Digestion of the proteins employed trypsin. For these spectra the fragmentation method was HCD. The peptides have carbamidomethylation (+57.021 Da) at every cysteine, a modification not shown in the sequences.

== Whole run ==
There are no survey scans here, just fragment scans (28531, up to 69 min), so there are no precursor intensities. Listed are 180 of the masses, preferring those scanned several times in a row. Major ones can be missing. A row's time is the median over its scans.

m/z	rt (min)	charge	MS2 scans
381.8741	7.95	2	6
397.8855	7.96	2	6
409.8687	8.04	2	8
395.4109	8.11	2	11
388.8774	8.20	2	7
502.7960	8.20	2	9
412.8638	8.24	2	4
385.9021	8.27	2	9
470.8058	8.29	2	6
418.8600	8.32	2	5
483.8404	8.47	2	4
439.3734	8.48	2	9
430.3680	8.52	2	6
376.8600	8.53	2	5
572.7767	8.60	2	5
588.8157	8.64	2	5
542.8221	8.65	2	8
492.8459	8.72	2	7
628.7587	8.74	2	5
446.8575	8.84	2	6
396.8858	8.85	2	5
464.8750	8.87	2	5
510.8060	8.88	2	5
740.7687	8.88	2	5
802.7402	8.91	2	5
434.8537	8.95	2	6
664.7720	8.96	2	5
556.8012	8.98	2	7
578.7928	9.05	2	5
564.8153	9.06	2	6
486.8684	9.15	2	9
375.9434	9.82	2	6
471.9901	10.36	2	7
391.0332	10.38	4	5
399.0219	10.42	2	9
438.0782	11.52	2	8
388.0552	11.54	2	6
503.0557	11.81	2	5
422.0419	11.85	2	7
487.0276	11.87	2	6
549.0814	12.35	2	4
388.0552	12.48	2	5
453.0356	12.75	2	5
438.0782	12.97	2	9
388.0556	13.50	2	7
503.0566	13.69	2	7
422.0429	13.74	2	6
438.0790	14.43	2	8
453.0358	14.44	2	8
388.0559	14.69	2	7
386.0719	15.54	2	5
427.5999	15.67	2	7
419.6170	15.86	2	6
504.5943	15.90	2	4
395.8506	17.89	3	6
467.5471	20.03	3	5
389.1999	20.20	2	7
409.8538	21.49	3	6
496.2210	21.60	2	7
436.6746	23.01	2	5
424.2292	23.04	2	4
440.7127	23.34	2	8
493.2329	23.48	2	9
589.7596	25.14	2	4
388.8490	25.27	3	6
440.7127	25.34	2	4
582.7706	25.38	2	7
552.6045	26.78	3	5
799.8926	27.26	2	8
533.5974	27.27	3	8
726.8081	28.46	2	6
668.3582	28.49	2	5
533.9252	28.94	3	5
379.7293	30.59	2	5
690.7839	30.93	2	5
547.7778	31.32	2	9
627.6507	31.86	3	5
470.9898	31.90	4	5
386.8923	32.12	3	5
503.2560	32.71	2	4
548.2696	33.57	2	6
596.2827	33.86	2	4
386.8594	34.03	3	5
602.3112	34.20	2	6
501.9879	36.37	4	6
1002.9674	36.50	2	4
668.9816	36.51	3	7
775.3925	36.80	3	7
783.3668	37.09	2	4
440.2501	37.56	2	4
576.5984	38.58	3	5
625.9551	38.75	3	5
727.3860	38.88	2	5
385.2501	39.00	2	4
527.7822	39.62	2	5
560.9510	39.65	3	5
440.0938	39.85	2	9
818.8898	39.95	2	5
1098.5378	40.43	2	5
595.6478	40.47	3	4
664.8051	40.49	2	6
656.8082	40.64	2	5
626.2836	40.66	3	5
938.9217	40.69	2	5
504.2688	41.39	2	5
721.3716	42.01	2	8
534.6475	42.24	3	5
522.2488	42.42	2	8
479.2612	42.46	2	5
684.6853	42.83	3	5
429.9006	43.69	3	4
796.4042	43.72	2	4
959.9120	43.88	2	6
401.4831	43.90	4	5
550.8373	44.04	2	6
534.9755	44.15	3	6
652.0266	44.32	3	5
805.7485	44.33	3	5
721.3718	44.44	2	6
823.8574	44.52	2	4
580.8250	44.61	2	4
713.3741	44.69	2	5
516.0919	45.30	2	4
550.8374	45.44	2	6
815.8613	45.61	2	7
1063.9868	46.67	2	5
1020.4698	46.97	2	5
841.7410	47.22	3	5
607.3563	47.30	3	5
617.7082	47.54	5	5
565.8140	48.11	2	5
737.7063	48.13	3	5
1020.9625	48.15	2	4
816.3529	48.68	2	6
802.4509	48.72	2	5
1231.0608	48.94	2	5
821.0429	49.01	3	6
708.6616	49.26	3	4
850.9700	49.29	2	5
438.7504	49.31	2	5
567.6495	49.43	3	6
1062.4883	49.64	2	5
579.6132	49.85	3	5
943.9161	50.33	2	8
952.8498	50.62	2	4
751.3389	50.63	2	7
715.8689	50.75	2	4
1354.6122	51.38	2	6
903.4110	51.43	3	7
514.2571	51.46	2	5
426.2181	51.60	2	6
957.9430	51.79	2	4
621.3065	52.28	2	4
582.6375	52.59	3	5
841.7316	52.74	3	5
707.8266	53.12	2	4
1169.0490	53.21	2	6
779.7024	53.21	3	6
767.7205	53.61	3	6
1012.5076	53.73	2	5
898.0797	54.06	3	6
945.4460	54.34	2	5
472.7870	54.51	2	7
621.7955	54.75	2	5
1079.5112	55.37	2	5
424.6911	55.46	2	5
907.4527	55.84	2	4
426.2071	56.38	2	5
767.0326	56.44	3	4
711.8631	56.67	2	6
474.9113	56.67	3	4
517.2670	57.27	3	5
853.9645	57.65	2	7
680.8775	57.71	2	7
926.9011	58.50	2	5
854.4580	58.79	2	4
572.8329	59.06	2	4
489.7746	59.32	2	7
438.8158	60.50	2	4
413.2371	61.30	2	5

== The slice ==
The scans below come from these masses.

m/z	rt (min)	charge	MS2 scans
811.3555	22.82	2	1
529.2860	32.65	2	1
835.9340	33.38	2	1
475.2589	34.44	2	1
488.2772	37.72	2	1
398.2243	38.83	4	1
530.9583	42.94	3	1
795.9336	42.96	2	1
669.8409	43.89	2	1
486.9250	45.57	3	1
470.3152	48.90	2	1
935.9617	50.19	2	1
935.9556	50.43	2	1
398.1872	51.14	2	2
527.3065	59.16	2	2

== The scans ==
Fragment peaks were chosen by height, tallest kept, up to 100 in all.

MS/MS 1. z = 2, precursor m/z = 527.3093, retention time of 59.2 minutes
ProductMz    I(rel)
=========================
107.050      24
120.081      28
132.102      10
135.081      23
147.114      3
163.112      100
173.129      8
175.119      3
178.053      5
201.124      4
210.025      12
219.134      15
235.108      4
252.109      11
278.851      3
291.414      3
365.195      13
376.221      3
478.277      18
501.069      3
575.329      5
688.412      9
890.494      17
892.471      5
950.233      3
Marked peaks:
132.102: y1
219.134: y2
252.109: b2
365.195: b3
478.277: b4
575.329: b5
688.412: b6
201.124: y2-H2O
120.081: imm F
Likeliest peptide: NHLLPLFSL [99%]

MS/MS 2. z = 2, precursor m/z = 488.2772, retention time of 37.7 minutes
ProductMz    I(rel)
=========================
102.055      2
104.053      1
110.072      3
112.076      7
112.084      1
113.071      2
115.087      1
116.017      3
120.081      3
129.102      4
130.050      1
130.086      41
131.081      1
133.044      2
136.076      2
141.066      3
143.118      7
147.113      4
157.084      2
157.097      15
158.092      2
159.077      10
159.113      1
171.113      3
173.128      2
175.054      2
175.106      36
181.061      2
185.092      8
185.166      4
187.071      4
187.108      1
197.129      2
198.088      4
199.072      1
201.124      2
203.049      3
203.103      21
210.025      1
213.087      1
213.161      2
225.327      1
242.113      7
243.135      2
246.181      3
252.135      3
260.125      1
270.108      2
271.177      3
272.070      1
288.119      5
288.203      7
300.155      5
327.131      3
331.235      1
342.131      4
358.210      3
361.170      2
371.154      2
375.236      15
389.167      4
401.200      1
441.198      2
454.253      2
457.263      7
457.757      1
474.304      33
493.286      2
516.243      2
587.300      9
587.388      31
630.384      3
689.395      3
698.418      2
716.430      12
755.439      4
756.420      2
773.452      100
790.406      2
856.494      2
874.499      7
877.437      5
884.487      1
Marked peaks:
288.203: y2
375.236: y3
474.304: y4
587.388: y5
716.430: y6
773.452: y7
874.499: y8
203.103: b2
260.125: b3
389.167: b4
158.092: y1-NH3
271.177: y2-NH3
358.210: y3-NH3
698.418: y6-H2O
755.439: y7-H2O
756.420: y7-NH3
856.494: y8-H2O
185.092: b2-H2O
242.113: b3-H2O
371.154: b4-H2O
175.106: a2
361.170: a4
131.081: internal-TG-CO
141.066: internal-TG-H2O
159.077: internal-TG
159.113: internal-VS-CO
173.128: internal-SI-CO
185.166: internal-IV-CO
187.071: internal-GE
187.108: internal-VS
201.124: internal-SI
213.161: internal-IV
243.135: internal-EI
270.108: internal-TGE-H2O
288.119: internal-TGE
300.155: internal-GEI
102.055: imm E
Likeliest peptide: TTGEIVSIR [99%]

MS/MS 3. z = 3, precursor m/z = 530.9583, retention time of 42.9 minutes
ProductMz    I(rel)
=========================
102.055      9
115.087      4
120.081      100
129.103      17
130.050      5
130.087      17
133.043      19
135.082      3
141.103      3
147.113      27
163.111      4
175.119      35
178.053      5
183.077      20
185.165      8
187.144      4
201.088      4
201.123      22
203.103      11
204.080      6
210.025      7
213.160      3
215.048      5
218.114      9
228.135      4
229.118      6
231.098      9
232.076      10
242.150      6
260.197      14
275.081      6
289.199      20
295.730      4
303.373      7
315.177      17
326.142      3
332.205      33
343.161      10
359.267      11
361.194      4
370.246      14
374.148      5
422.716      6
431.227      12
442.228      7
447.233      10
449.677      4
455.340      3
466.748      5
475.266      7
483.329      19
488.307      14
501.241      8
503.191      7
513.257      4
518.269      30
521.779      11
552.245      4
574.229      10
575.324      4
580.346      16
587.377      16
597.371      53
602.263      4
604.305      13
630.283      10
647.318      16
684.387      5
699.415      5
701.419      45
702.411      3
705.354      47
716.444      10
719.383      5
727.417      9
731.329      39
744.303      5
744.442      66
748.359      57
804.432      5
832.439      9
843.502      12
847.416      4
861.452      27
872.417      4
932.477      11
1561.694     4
Marked peaks:
175.119: y1
332.205: y2
447.233: y3
518.269: y4
647.318: y5
748.359: y6
370.246: b4
483.329: b5
597.371: b6
744.442: b7
843.502: b8
315.177: y2-NH3
501.241: y4-NH3
630.283: y5-NH3
731.329: y6-NH3
141.103: b3-H2O²⁺
580.346: b6-NH3
727.417: b7-NH3
716.444: a7
183.077: internal-EA-H2O
201.088: internal-EA
201.123: internal-VT
203.103: internal-TE-CO
228.135: internal-IN
231.098: internal-TE
242.150: internal-GIA
102.055: imm E
120.081: imm F
Likeliest peptide: KGIAINFVTEADR[Deamidated]R [90%]

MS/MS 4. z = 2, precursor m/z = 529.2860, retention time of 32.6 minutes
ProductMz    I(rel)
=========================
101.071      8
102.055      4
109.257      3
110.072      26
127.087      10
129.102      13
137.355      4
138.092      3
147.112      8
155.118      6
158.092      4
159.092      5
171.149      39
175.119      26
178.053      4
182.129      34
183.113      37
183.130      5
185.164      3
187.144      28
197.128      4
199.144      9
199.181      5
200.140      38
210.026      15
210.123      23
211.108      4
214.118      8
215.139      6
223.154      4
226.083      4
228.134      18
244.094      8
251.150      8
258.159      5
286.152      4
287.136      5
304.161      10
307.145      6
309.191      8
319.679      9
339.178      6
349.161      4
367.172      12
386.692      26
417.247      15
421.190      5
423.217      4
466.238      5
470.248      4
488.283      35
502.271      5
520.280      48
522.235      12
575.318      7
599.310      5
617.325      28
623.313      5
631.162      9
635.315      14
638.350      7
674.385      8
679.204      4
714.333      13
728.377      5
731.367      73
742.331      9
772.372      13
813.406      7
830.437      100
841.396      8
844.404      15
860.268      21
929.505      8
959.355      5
Marked peaks:
175.119: y1
304.161: y2
417.247: y3
488.283: y4
617.325: y5
731.367: y6
830.437: y7
929.505: y8
228.134: b2
158.092: y1-NH3
286.152: y2-H2O
287.136: y2-NH3
599.310: y5-H2O
813.406: y7-NH3
210.123: b2-H2O
211.108: b2-NH3
309.191: b3-H2O
623.313: b6-H2O
101.071: a1
200.140: a2
520.280: precursor-H2O²⁺
171.149: internal-VV-CO
199.144: internal-VV
214.118: internal-VN
226.083: internal-NE-H2O
244.094: internal-NE
102.055: imm E
Likeliest peptide: QVVNEAIER [99%]

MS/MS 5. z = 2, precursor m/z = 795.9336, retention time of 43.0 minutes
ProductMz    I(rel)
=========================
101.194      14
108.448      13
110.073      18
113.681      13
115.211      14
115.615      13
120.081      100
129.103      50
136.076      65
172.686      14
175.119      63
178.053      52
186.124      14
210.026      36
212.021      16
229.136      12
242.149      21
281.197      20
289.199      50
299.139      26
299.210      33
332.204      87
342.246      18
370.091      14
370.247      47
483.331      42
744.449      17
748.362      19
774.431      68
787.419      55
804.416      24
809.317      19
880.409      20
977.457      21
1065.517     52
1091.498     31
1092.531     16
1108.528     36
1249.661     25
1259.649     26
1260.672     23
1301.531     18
Same neutral mass as scan 3, in a different charge state and at about the same time. The peaks in common include scan 3's b4, b5, b7, y1, y2 and y6.
Marked peaks:
175.119: y1
332.204: y2
748.362: y6
1108.528: y9
186.124: b2
299.210: b3
370.247: b4
483.331: b5
744.449: b7
1259.649: b12
977.457: y8-NH3
1091.498: y9-NH3
281.197: b3-H2O
787.419: precursor-NH3²⁺
242.149: internal-GIA
120.081: imm F
Likeliest peptide: KGIAINFVTEADR[Deamidated]R [90%]

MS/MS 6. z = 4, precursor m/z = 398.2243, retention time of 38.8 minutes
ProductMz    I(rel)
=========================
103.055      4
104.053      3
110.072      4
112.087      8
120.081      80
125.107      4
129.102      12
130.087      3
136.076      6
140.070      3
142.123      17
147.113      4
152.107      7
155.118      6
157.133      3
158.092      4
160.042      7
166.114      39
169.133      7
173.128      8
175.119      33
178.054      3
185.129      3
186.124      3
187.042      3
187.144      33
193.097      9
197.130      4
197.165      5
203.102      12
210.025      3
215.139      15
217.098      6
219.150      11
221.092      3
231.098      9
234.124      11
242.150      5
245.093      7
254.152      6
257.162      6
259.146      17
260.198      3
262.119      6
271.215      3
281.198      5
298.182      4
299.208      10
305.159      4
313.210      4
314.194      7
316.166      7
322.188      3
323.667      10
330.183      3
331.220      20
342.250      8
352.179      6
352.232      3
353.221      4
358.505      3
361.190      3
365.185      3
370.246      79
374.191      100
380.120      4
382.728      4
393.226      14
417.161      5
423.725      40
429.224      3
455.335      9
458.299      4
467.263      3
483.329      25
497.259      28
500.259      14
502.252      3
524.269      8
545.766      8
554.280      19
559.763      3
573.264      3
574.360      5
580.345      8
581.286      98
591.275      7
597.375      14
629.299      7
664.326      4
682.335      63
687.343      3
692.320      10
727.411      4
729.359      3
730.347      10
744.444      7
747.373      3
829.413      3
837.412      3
Against scan 5, this peptide measures about 0.98 Da lighter. Shared peaks include that scan's b2, b3, b4, b5, b7 and y1. Shifted by that mass: that scan's y2 to 331.220, y6 to 747.373.
Marked peaks:
175.119: y1
331.220: y2
166.114: y2²⁺
259.146: y4²⁺
323.667: y5²⁺
747.373: y6
374.191: y6²⁺
423.725: y7²⁺
497.259: y8²⁺
554.280: y9²⁺
186.124: b2
299.208: b3
370.246: b4
483.329: b5
597.375: b6
744.444: b7
158.092: y1-NH3
313.210: y2-H2O
314.194: y2-NH3
429.224: y3-NH3
500.259: y4-NH3
629.299: y5-NH3
729.359: y6-H2O
730.347: y6-NH3
365.185: y6-H2O²⁺
829.413: y7-NH3
545.766: y9-NH3²⁺
281.198: b3-H2O
352.232: b4-H2O
353.221: b4-NH3
580.345: b6-NH3
727.411: b7-NH3
271.215: a3
342.250: a4
455.335: a5
157.133: internal-IA-CO
185.129: internal-IA
203.102: internal-TE-CO
231.098: internal-TE
234.124: internal-NF-CO
242.150: internal-GIA
262.119: internal-NF
361.190: internal-NFV
417.161: internal-TEAD
112.087: imm R-NH3
120.081: imm F
Likeliest peptide: KGIAINFVTEADRR [99%]

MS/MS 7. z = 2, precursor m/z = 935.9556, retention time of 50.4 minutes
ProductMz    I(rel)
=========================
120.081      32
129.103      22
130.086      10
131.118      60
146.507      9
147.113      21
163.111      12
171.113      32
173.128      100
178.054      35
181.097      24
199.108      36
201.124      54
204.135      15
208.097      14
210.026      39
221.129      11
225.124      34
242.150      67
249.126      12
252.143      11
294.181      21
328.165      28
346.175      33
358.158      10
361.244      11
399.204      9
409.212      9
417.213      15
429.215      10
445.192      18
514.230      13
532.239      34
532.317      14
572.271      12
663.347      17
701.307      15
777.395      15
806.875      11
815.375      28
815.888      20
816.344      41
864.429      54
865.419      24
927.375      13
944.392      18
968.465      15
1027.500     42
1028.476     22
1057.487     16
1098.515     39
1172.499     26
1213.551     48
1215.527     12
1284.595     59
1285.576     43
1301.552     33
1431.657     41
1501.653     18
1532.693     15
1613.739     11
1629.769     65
Marked peaks:
147.113: y1
361.244: y3
532.317: y5
663.347: y6
777.395: y7
864.429: y8
1027.500: y9
1098.515: y10
1213.551: y11
1284.595: y12
1431.657: y13
1532.693: y14
1629.769: y15
815.375: y15²⁺
242.150: b2
129.103: y1-H2O
130.086: y1-NH3
806.875: y15-NH3²⁺
225.124: b2-NH3
328.165: internal-PTF-H2O
346.175: internal-PTF
417.213: internal-PTFA
532.239: internal-PTFAD
120.081: imm F
Likeliest peptide: IQPTFADAYSNMGNTLK [99%]

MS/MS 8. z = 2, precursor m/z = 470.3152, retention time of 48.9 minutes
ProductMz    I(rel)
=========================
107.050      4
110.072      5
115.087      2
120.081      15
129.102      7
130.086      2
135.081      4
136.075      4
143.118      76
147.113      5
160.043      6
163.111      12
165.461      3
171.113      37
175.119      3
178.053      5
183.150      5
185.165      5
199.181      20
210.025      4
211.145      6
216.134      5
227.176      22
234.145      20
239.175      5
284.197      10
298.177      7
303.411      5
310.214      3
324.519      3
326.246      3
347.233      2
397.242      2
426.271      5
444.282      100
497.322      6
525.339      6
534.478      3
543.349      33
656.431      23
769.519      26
Marked peaks:
147.113: y1
234.145: y2
347.233: y3
444.282: y4
543.349: y5
656.431: y6
769.519: y7
171.113: b2
284.197: b3
129.102: y1-H2O
130.086: y1-NH3
216.134: y2-H2O
426.271: y4-H2O
525.339: y5-H2O
143.118: a2
183.150: internal-PL-CO
199.181: internal-LL-CO
211.145: internal-PL
227.176: internal-LL
298.177: internal-PLS
310.214: internal-LVP
326.246: internal-VLL
397.242: internal-VPLS
Likeliest peptide: AVLLVPLSK [99%]

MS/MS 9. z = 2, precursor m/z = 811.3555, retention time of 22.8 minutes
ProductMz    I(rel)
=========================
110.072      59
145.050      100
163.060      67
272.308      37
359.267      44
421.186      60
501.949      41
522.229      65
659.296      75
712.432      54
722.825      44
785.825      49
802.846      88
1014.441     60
Marked peaks:
421.186: y3
522.229: y4
659.296: y5
1014.441: y8
802.846: precursor-NH3²⁺
110.072: imm H
Likeliest peptide: QNNNHFAHHTCNK [90%]

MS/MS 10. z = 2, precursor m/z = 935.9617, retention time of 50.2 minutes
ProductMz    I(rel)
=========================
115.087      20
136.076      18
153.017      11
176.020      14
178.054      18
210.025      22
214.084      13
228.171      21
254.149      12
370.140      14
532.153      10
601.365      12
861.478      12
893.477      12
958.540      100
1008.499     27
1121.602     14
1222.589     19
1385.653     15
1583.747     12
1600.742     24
Marked peaks:
601.365: y5
893.477: y7
1008.499: y8
1222.589: y10
1385.653: y11
1600.742: y14
136.076: imm Y
Likeliest peptide: LRGSAYDVDYELNNLK selected as M+1 [80%]

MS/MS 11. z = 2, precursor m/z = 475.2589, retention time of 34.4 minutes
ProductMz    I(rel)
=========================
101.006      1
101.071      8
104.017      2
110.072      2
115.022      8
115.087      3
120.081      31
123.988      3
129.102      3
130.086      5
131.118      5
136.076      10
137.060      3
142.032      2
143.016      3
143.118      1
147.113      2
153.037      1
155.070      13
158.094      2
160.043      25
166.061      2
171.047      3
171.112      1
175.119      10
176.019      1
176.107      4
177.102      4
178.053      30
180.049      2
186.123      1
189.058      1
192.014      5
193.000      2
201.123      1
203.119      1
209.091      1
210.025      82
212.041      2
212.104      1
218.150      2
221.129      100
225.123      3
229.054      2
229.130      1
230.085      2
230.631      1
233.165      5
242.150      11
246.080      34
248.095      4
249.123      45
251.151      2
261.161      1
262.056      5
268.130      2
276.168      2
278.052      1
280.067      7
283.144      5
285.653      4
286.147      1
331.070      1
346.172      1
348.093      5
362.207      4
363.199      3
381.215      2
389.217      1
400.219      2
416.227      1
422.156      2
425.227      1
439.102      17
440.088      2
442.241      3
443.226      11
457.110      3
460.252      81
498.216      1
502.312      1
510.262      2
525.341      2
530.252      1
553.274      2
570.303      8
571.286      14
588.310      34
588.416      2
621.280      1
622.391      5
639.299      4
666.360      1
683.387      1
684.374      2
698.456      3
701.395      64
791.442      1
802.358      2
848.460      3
Marked peaks:
175.119: y1
276.168: y2
363.199: y3
460.252: y4
230.631: y4²⁺
588.310: y5
701.395: y6
848.460: y7
249.123: b2
362.207: b3
158.094: y1-NH3
346.172: y3-NH3
442.241: y4-H2O
443.226: y4-NH3
571.286: y5-NH3
285.653: y5-H2O²⁺
286.147: y5-NH3²⁺
683.387: y6-H2O
684.374: y6-NH3
221.129: a2
233.165: internal-FI-CO
242.150: internal-IQ
261.161: internal-FI
389.217: internal-FIQ
101.071: imm Q
120.081: imm F
Likeliest peptide: TFIQPSTR [99%]

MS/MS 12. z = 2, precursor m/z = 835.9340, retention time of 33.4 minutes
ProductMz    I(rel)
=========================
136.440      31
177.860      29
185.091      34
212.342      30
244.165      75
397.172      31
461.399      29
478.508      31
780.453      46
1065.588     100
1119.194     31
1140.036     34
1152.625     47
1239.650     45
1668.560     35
Marked peaks:
244.165: y2
780.453: y7
1065.588: y10
1152.625: y11
1239.650: y12
185.091: internal-SP
Likeliest peptide: QTTTSSPTSPTQPIPK [90%]

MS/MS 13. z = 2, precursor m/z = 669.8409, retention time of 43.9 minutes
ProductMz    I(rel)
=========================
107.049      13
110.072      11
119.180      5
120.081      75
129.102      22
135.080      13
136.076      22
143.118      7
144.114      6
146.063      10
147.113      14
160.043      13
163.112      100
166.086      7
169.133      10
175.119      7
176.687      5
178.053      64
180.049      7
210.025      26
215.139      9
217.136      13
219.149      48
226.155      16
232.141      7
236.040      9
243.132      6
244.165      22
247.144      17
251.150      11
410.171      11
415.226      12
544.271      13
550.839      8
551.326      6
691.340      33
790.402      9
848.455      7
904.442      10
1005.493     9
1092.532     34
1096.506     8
Marked peaks:
147.113: y1
244.165: y2
415.226: y4
544.271: y5
691.340: y6
790.402: y7
904.442: y8
1005.493: y9
1092.532: y10
247.144: b2
129.102: y1-H2O
226.155: y2-H2O
219.149: a2
120.081: imm F
Likeliest peptide: VFSTNVFEGNPK [99%]

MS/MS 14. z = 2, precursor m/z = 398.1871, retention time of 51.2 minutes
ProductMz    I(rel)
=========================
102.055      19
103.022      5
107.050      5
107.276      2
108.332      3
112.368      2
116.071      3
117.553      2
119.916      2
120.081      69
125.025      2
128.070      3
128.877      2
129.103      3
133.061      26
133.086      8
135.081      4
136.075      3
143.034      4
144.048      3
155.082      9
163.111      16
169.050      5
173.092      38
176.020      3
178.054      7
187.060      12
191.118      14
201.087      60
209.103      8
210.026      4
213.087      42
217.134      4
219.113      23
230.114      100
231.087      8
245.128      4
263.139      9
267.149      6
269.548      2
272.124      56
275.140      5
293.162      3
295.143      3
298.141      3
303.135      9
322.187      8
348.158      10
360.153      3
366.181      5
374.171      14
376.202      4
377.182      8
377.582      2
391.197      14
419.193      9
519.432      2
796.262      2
Marked peaks:
133.061: y1
230.114: y2
377.182: y3
201.087: b2
272.124: b3
419.193: b4
213.087: y2-NH3
360.153: y3-NH3
173.092: a2
391.197: a4
191.118: internal-AF-CO
217.134: internal-FP-CO
219.113: internal-AF
245.128: internal-FP
267.149: internal-FF-CO
295.143: internal-FF
348.158: internal-EAF
366.181: internal-AFF
102.055: imm E
120.081: imm F
Likeliest peptide: AEAFFPN [95%]

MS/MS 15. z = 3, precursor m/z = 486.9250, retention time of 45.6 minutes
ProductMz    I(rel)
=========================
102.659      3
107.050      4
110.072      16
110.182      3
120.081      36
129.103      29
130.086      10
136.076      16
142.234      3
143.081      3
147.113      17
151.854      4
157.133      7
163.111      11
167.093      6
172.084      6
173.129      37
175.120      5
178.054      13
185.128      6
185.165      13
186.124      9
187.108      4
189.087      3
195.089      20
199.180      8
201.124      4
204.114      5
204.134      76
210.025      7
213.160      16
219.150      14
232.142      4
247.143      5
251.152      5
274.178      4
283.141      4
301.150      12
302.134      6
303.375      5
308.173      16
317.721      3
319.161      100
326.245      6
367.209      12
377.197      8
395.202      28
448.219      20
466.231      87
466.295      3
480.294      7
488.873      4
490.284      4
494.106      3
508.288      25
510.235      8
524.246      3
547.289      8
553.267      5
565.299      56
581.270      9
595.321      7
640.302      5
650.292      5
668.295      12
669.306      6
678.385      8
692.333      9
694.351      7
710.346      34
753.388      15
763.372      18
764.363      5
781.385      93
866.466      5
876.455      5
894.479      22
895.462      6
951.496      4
Marked peaks:
147.113: y1
204.134: y2
319.161: y3
466.231: y4
565.299: y5
678.385: y6
201.124: b2
395.202: b4
508.288: b5
595.321: b6
710.346: b7
781.385: b8
894.479: b9
129.103: y1-H2O
130.086: y1-NH3
186.124: y2-H2O
187.108: y2-NH3
301.150: y3-H2O
302.134: y3-NH3
448.219: y4-H2O
377.197: b4-H2O
490.284: b5-H2O
692.333: b7-H2O
763.372: b8-H2O
876.455: b9-H2O
173.129: a2
367.209: a4
480.294: a5
753.388: a8
157.133: internal-AI-CO
167.093: internal-GH-CO
185.128: internal-AI
185.165: internal-IV-CO
195.089: internal-GH
213.160: internal-IV
219.150: internal-VF-CO
247.143: internal-VF
251.152: internal-HI
308.173: internal-LGH
110.072: imm H
120.081: imm F
Likeliest peptide: SLGHISDAIVFN[Deamidated]GK [99%]

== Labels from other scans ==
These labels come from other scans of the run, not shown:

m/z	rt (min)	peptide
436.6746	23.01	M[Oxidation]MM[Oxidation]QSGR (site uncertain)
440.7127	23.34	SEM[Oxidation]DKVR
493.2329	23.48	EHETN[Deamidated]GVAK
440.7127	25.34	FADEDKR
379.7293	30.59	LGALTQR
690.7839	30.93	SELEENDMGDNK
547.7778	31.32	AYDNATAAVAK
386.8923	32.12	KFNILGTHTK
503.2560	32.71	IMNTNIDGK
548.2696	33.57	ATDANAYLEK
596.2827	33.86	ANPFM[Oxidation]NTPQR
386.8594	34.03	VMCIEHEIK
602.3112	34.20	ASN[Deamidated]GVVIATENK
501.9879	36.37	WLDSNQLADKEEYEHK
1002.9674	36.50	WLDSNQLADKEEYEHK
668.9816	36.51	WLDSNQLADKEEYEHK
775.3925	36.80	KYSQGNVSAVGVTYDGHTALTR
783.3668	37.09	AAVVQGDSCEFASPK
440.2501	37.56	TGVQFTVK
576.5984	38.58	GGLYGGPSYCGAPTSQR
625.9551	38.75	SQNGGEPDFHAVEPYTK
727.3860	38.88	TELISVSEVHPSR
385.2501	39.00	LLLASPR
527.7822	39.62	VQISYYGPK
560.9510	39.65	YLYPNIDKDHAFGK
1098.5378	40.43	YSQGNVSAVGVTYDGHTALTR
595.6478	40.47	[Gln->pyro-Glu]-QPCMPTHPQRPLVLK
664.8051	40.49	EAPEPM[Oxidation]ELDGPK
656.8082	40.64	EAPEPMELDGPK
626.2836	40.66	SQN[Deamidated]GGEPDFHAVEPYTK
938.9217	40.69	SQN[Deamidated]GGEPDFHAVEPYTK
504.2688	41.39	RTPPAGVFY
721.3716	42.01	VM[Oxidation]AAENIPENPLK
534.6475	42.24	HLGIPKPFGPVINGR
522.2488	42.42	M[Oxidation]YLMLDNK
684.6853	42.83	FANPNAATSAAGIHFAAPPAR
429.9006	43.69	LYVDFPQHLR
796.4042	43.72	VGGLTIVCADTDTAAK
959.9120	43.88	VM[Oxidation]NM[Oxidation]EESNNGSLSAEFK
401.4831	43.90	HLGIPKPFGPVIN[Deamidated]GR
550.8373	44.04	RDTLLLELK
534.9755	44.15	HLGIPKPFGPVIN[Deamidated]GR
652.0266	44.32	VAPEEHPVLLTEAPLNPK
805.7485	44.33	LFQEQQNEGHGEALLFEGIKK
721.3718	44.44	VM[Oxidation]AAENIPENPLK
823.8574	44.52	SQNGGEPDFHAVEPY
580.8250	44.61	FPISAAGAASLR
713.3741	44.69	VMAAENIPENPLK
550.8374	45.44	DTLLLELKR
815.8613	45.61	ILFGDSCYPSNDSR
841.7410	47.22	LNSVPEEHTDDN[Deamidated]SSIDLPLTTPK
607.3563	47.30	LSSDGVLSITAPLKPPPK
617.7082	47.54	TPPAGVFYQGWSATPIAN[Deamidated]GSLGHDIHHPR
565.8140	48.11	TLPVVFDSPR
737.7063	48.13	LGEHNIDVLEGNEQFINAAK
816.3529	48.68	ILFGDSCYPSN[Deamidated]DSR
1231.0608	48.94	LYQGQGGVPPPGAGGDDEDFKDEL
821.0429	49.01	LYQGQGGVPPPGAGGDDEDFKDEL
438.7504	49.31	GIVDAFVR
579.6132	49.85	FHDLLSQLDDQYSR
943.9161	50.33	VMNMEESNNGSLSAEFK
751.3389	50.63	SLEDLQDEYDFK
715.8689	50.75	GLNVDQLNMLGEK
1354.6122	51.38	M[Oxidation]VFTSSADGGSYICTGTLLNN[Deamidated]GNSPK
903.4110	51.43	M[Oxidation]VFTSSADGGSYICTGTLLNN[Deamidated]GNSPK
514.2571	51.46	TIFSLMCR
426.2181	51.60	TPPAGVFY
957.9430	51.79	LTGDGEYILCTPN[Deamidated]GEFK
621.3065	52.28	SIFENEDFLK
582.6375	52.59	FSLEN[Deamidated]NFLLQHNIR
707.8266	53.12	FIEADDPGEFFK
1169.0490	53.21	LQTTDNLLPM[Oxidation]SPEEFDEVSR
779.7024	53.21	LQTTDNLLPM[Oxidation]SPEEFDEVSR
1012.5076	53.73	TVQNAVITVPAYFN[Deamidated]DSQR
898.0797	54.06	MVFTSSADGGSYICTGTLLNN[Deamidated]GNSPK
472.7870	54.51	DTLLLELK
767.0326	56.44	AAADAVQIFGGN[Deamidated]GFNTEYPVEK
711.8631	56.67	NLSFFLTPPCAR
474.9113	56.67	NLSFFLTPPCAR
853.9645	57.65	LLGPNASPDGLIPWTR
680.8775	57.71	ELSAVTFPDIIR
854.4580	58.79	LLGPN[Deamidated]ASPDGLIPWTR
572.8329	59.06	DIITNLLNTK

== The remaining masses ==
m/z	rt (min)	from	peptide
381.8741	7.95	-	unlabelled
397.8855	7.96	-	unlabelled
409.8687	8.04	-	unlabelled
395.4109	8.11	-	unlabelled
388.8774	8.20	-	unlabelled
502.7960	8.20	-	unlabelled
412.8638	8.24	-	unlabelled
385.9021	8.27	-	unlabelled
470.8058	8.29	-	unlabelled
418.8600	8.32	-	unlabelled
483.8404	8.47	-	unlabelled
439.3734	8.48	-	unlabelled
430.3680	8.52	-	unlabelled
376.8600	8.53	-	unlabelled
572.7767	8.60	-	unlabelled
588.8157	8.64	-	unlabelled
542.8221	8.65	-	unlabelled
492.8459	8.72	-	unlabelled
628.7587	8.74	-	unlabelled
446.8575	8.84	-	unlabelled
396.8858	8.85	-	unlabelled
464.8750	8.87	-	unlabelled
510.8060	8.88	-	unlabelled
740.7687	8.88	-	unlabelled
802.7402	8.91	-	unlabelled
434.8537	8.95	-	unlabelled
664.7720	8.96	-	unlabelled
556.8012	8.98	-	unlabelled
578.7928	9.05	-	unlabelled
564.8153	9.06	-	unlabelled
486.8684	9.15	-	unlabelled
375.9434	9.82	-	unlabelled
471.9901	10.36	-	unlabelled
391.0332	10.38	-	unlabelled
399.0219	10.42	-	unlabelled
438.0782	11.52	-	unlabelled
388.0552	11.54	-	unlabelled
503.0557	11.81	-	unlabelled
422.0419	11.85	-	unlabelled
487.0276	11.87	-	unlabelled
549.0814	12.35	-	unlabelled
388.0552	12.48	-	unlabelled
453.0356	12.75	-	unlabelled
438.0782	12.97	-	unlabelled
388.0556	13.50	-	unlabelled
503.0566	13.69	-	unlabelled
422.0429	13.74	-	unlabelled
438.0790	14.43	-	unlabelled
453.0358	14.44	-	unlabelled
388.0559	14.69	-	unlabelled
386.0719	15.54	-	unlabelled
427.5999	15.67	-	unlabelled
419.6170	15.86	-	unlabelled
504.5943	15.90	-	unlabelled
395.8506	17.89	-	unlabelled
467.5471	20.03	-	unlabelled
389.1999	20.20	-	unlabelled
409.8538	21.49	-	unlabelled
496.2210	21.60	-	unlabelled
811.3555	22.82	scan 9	QNNNHFAHHTCNK
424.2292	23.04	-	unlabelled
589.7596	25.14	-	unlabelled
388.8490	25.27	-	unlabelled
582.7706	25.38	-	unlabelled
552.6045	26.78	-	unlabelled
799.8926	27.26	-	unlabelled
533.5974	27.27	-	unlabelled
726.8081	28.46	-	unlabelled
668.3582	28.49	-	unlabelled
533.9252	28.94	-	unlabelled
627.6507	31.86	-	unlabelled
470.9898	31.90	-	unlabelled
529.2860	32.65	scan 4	QVVNEAIER
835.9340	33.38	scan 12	QTTTSSPTSPTQPIPK
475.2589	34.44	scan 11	TFIQPSTR
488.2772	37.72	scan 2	TTGEIVSIR
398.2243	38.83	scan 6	KGIAINFVTEADRR
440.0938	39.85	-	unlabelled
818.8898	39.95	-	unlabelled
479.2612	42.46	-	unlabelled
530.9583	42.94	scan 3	KGIAINFVTEADR[Deamidated]R
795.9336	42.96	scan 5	KGIAINFVTEADR[Deamidated]R
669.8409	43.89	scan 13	VFSTNVFEGNPK
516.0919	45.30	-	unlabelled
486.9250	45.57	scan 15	SLGHISDAIVFN[Deamidated]GK
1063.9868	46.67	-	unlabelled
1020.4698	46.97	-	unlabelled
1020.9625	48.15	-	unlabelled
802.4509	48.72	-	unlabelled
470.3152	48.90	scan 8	AVLLVPLSK
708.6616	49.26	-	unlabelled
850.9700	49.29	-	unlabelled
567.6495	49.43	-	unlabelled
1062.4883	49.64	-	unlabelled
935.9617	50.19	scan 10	LRGSAYDVDYELNNLK selected as M+1 (uncertain)
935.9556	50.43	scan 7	IQPTFADAYSNMGNTLK
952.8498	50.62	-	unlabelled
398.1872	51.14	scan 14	AEAFFPN
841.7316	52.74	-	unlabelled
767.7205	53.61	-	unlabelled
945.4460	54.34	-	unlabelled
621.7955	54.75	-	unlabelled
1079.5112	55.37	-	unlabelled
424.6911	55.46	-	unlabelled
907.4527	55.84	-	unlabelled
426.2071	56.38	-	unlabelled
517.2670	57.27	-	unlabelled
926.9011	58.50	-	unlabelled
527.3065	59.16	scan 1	NHLLPLFSL
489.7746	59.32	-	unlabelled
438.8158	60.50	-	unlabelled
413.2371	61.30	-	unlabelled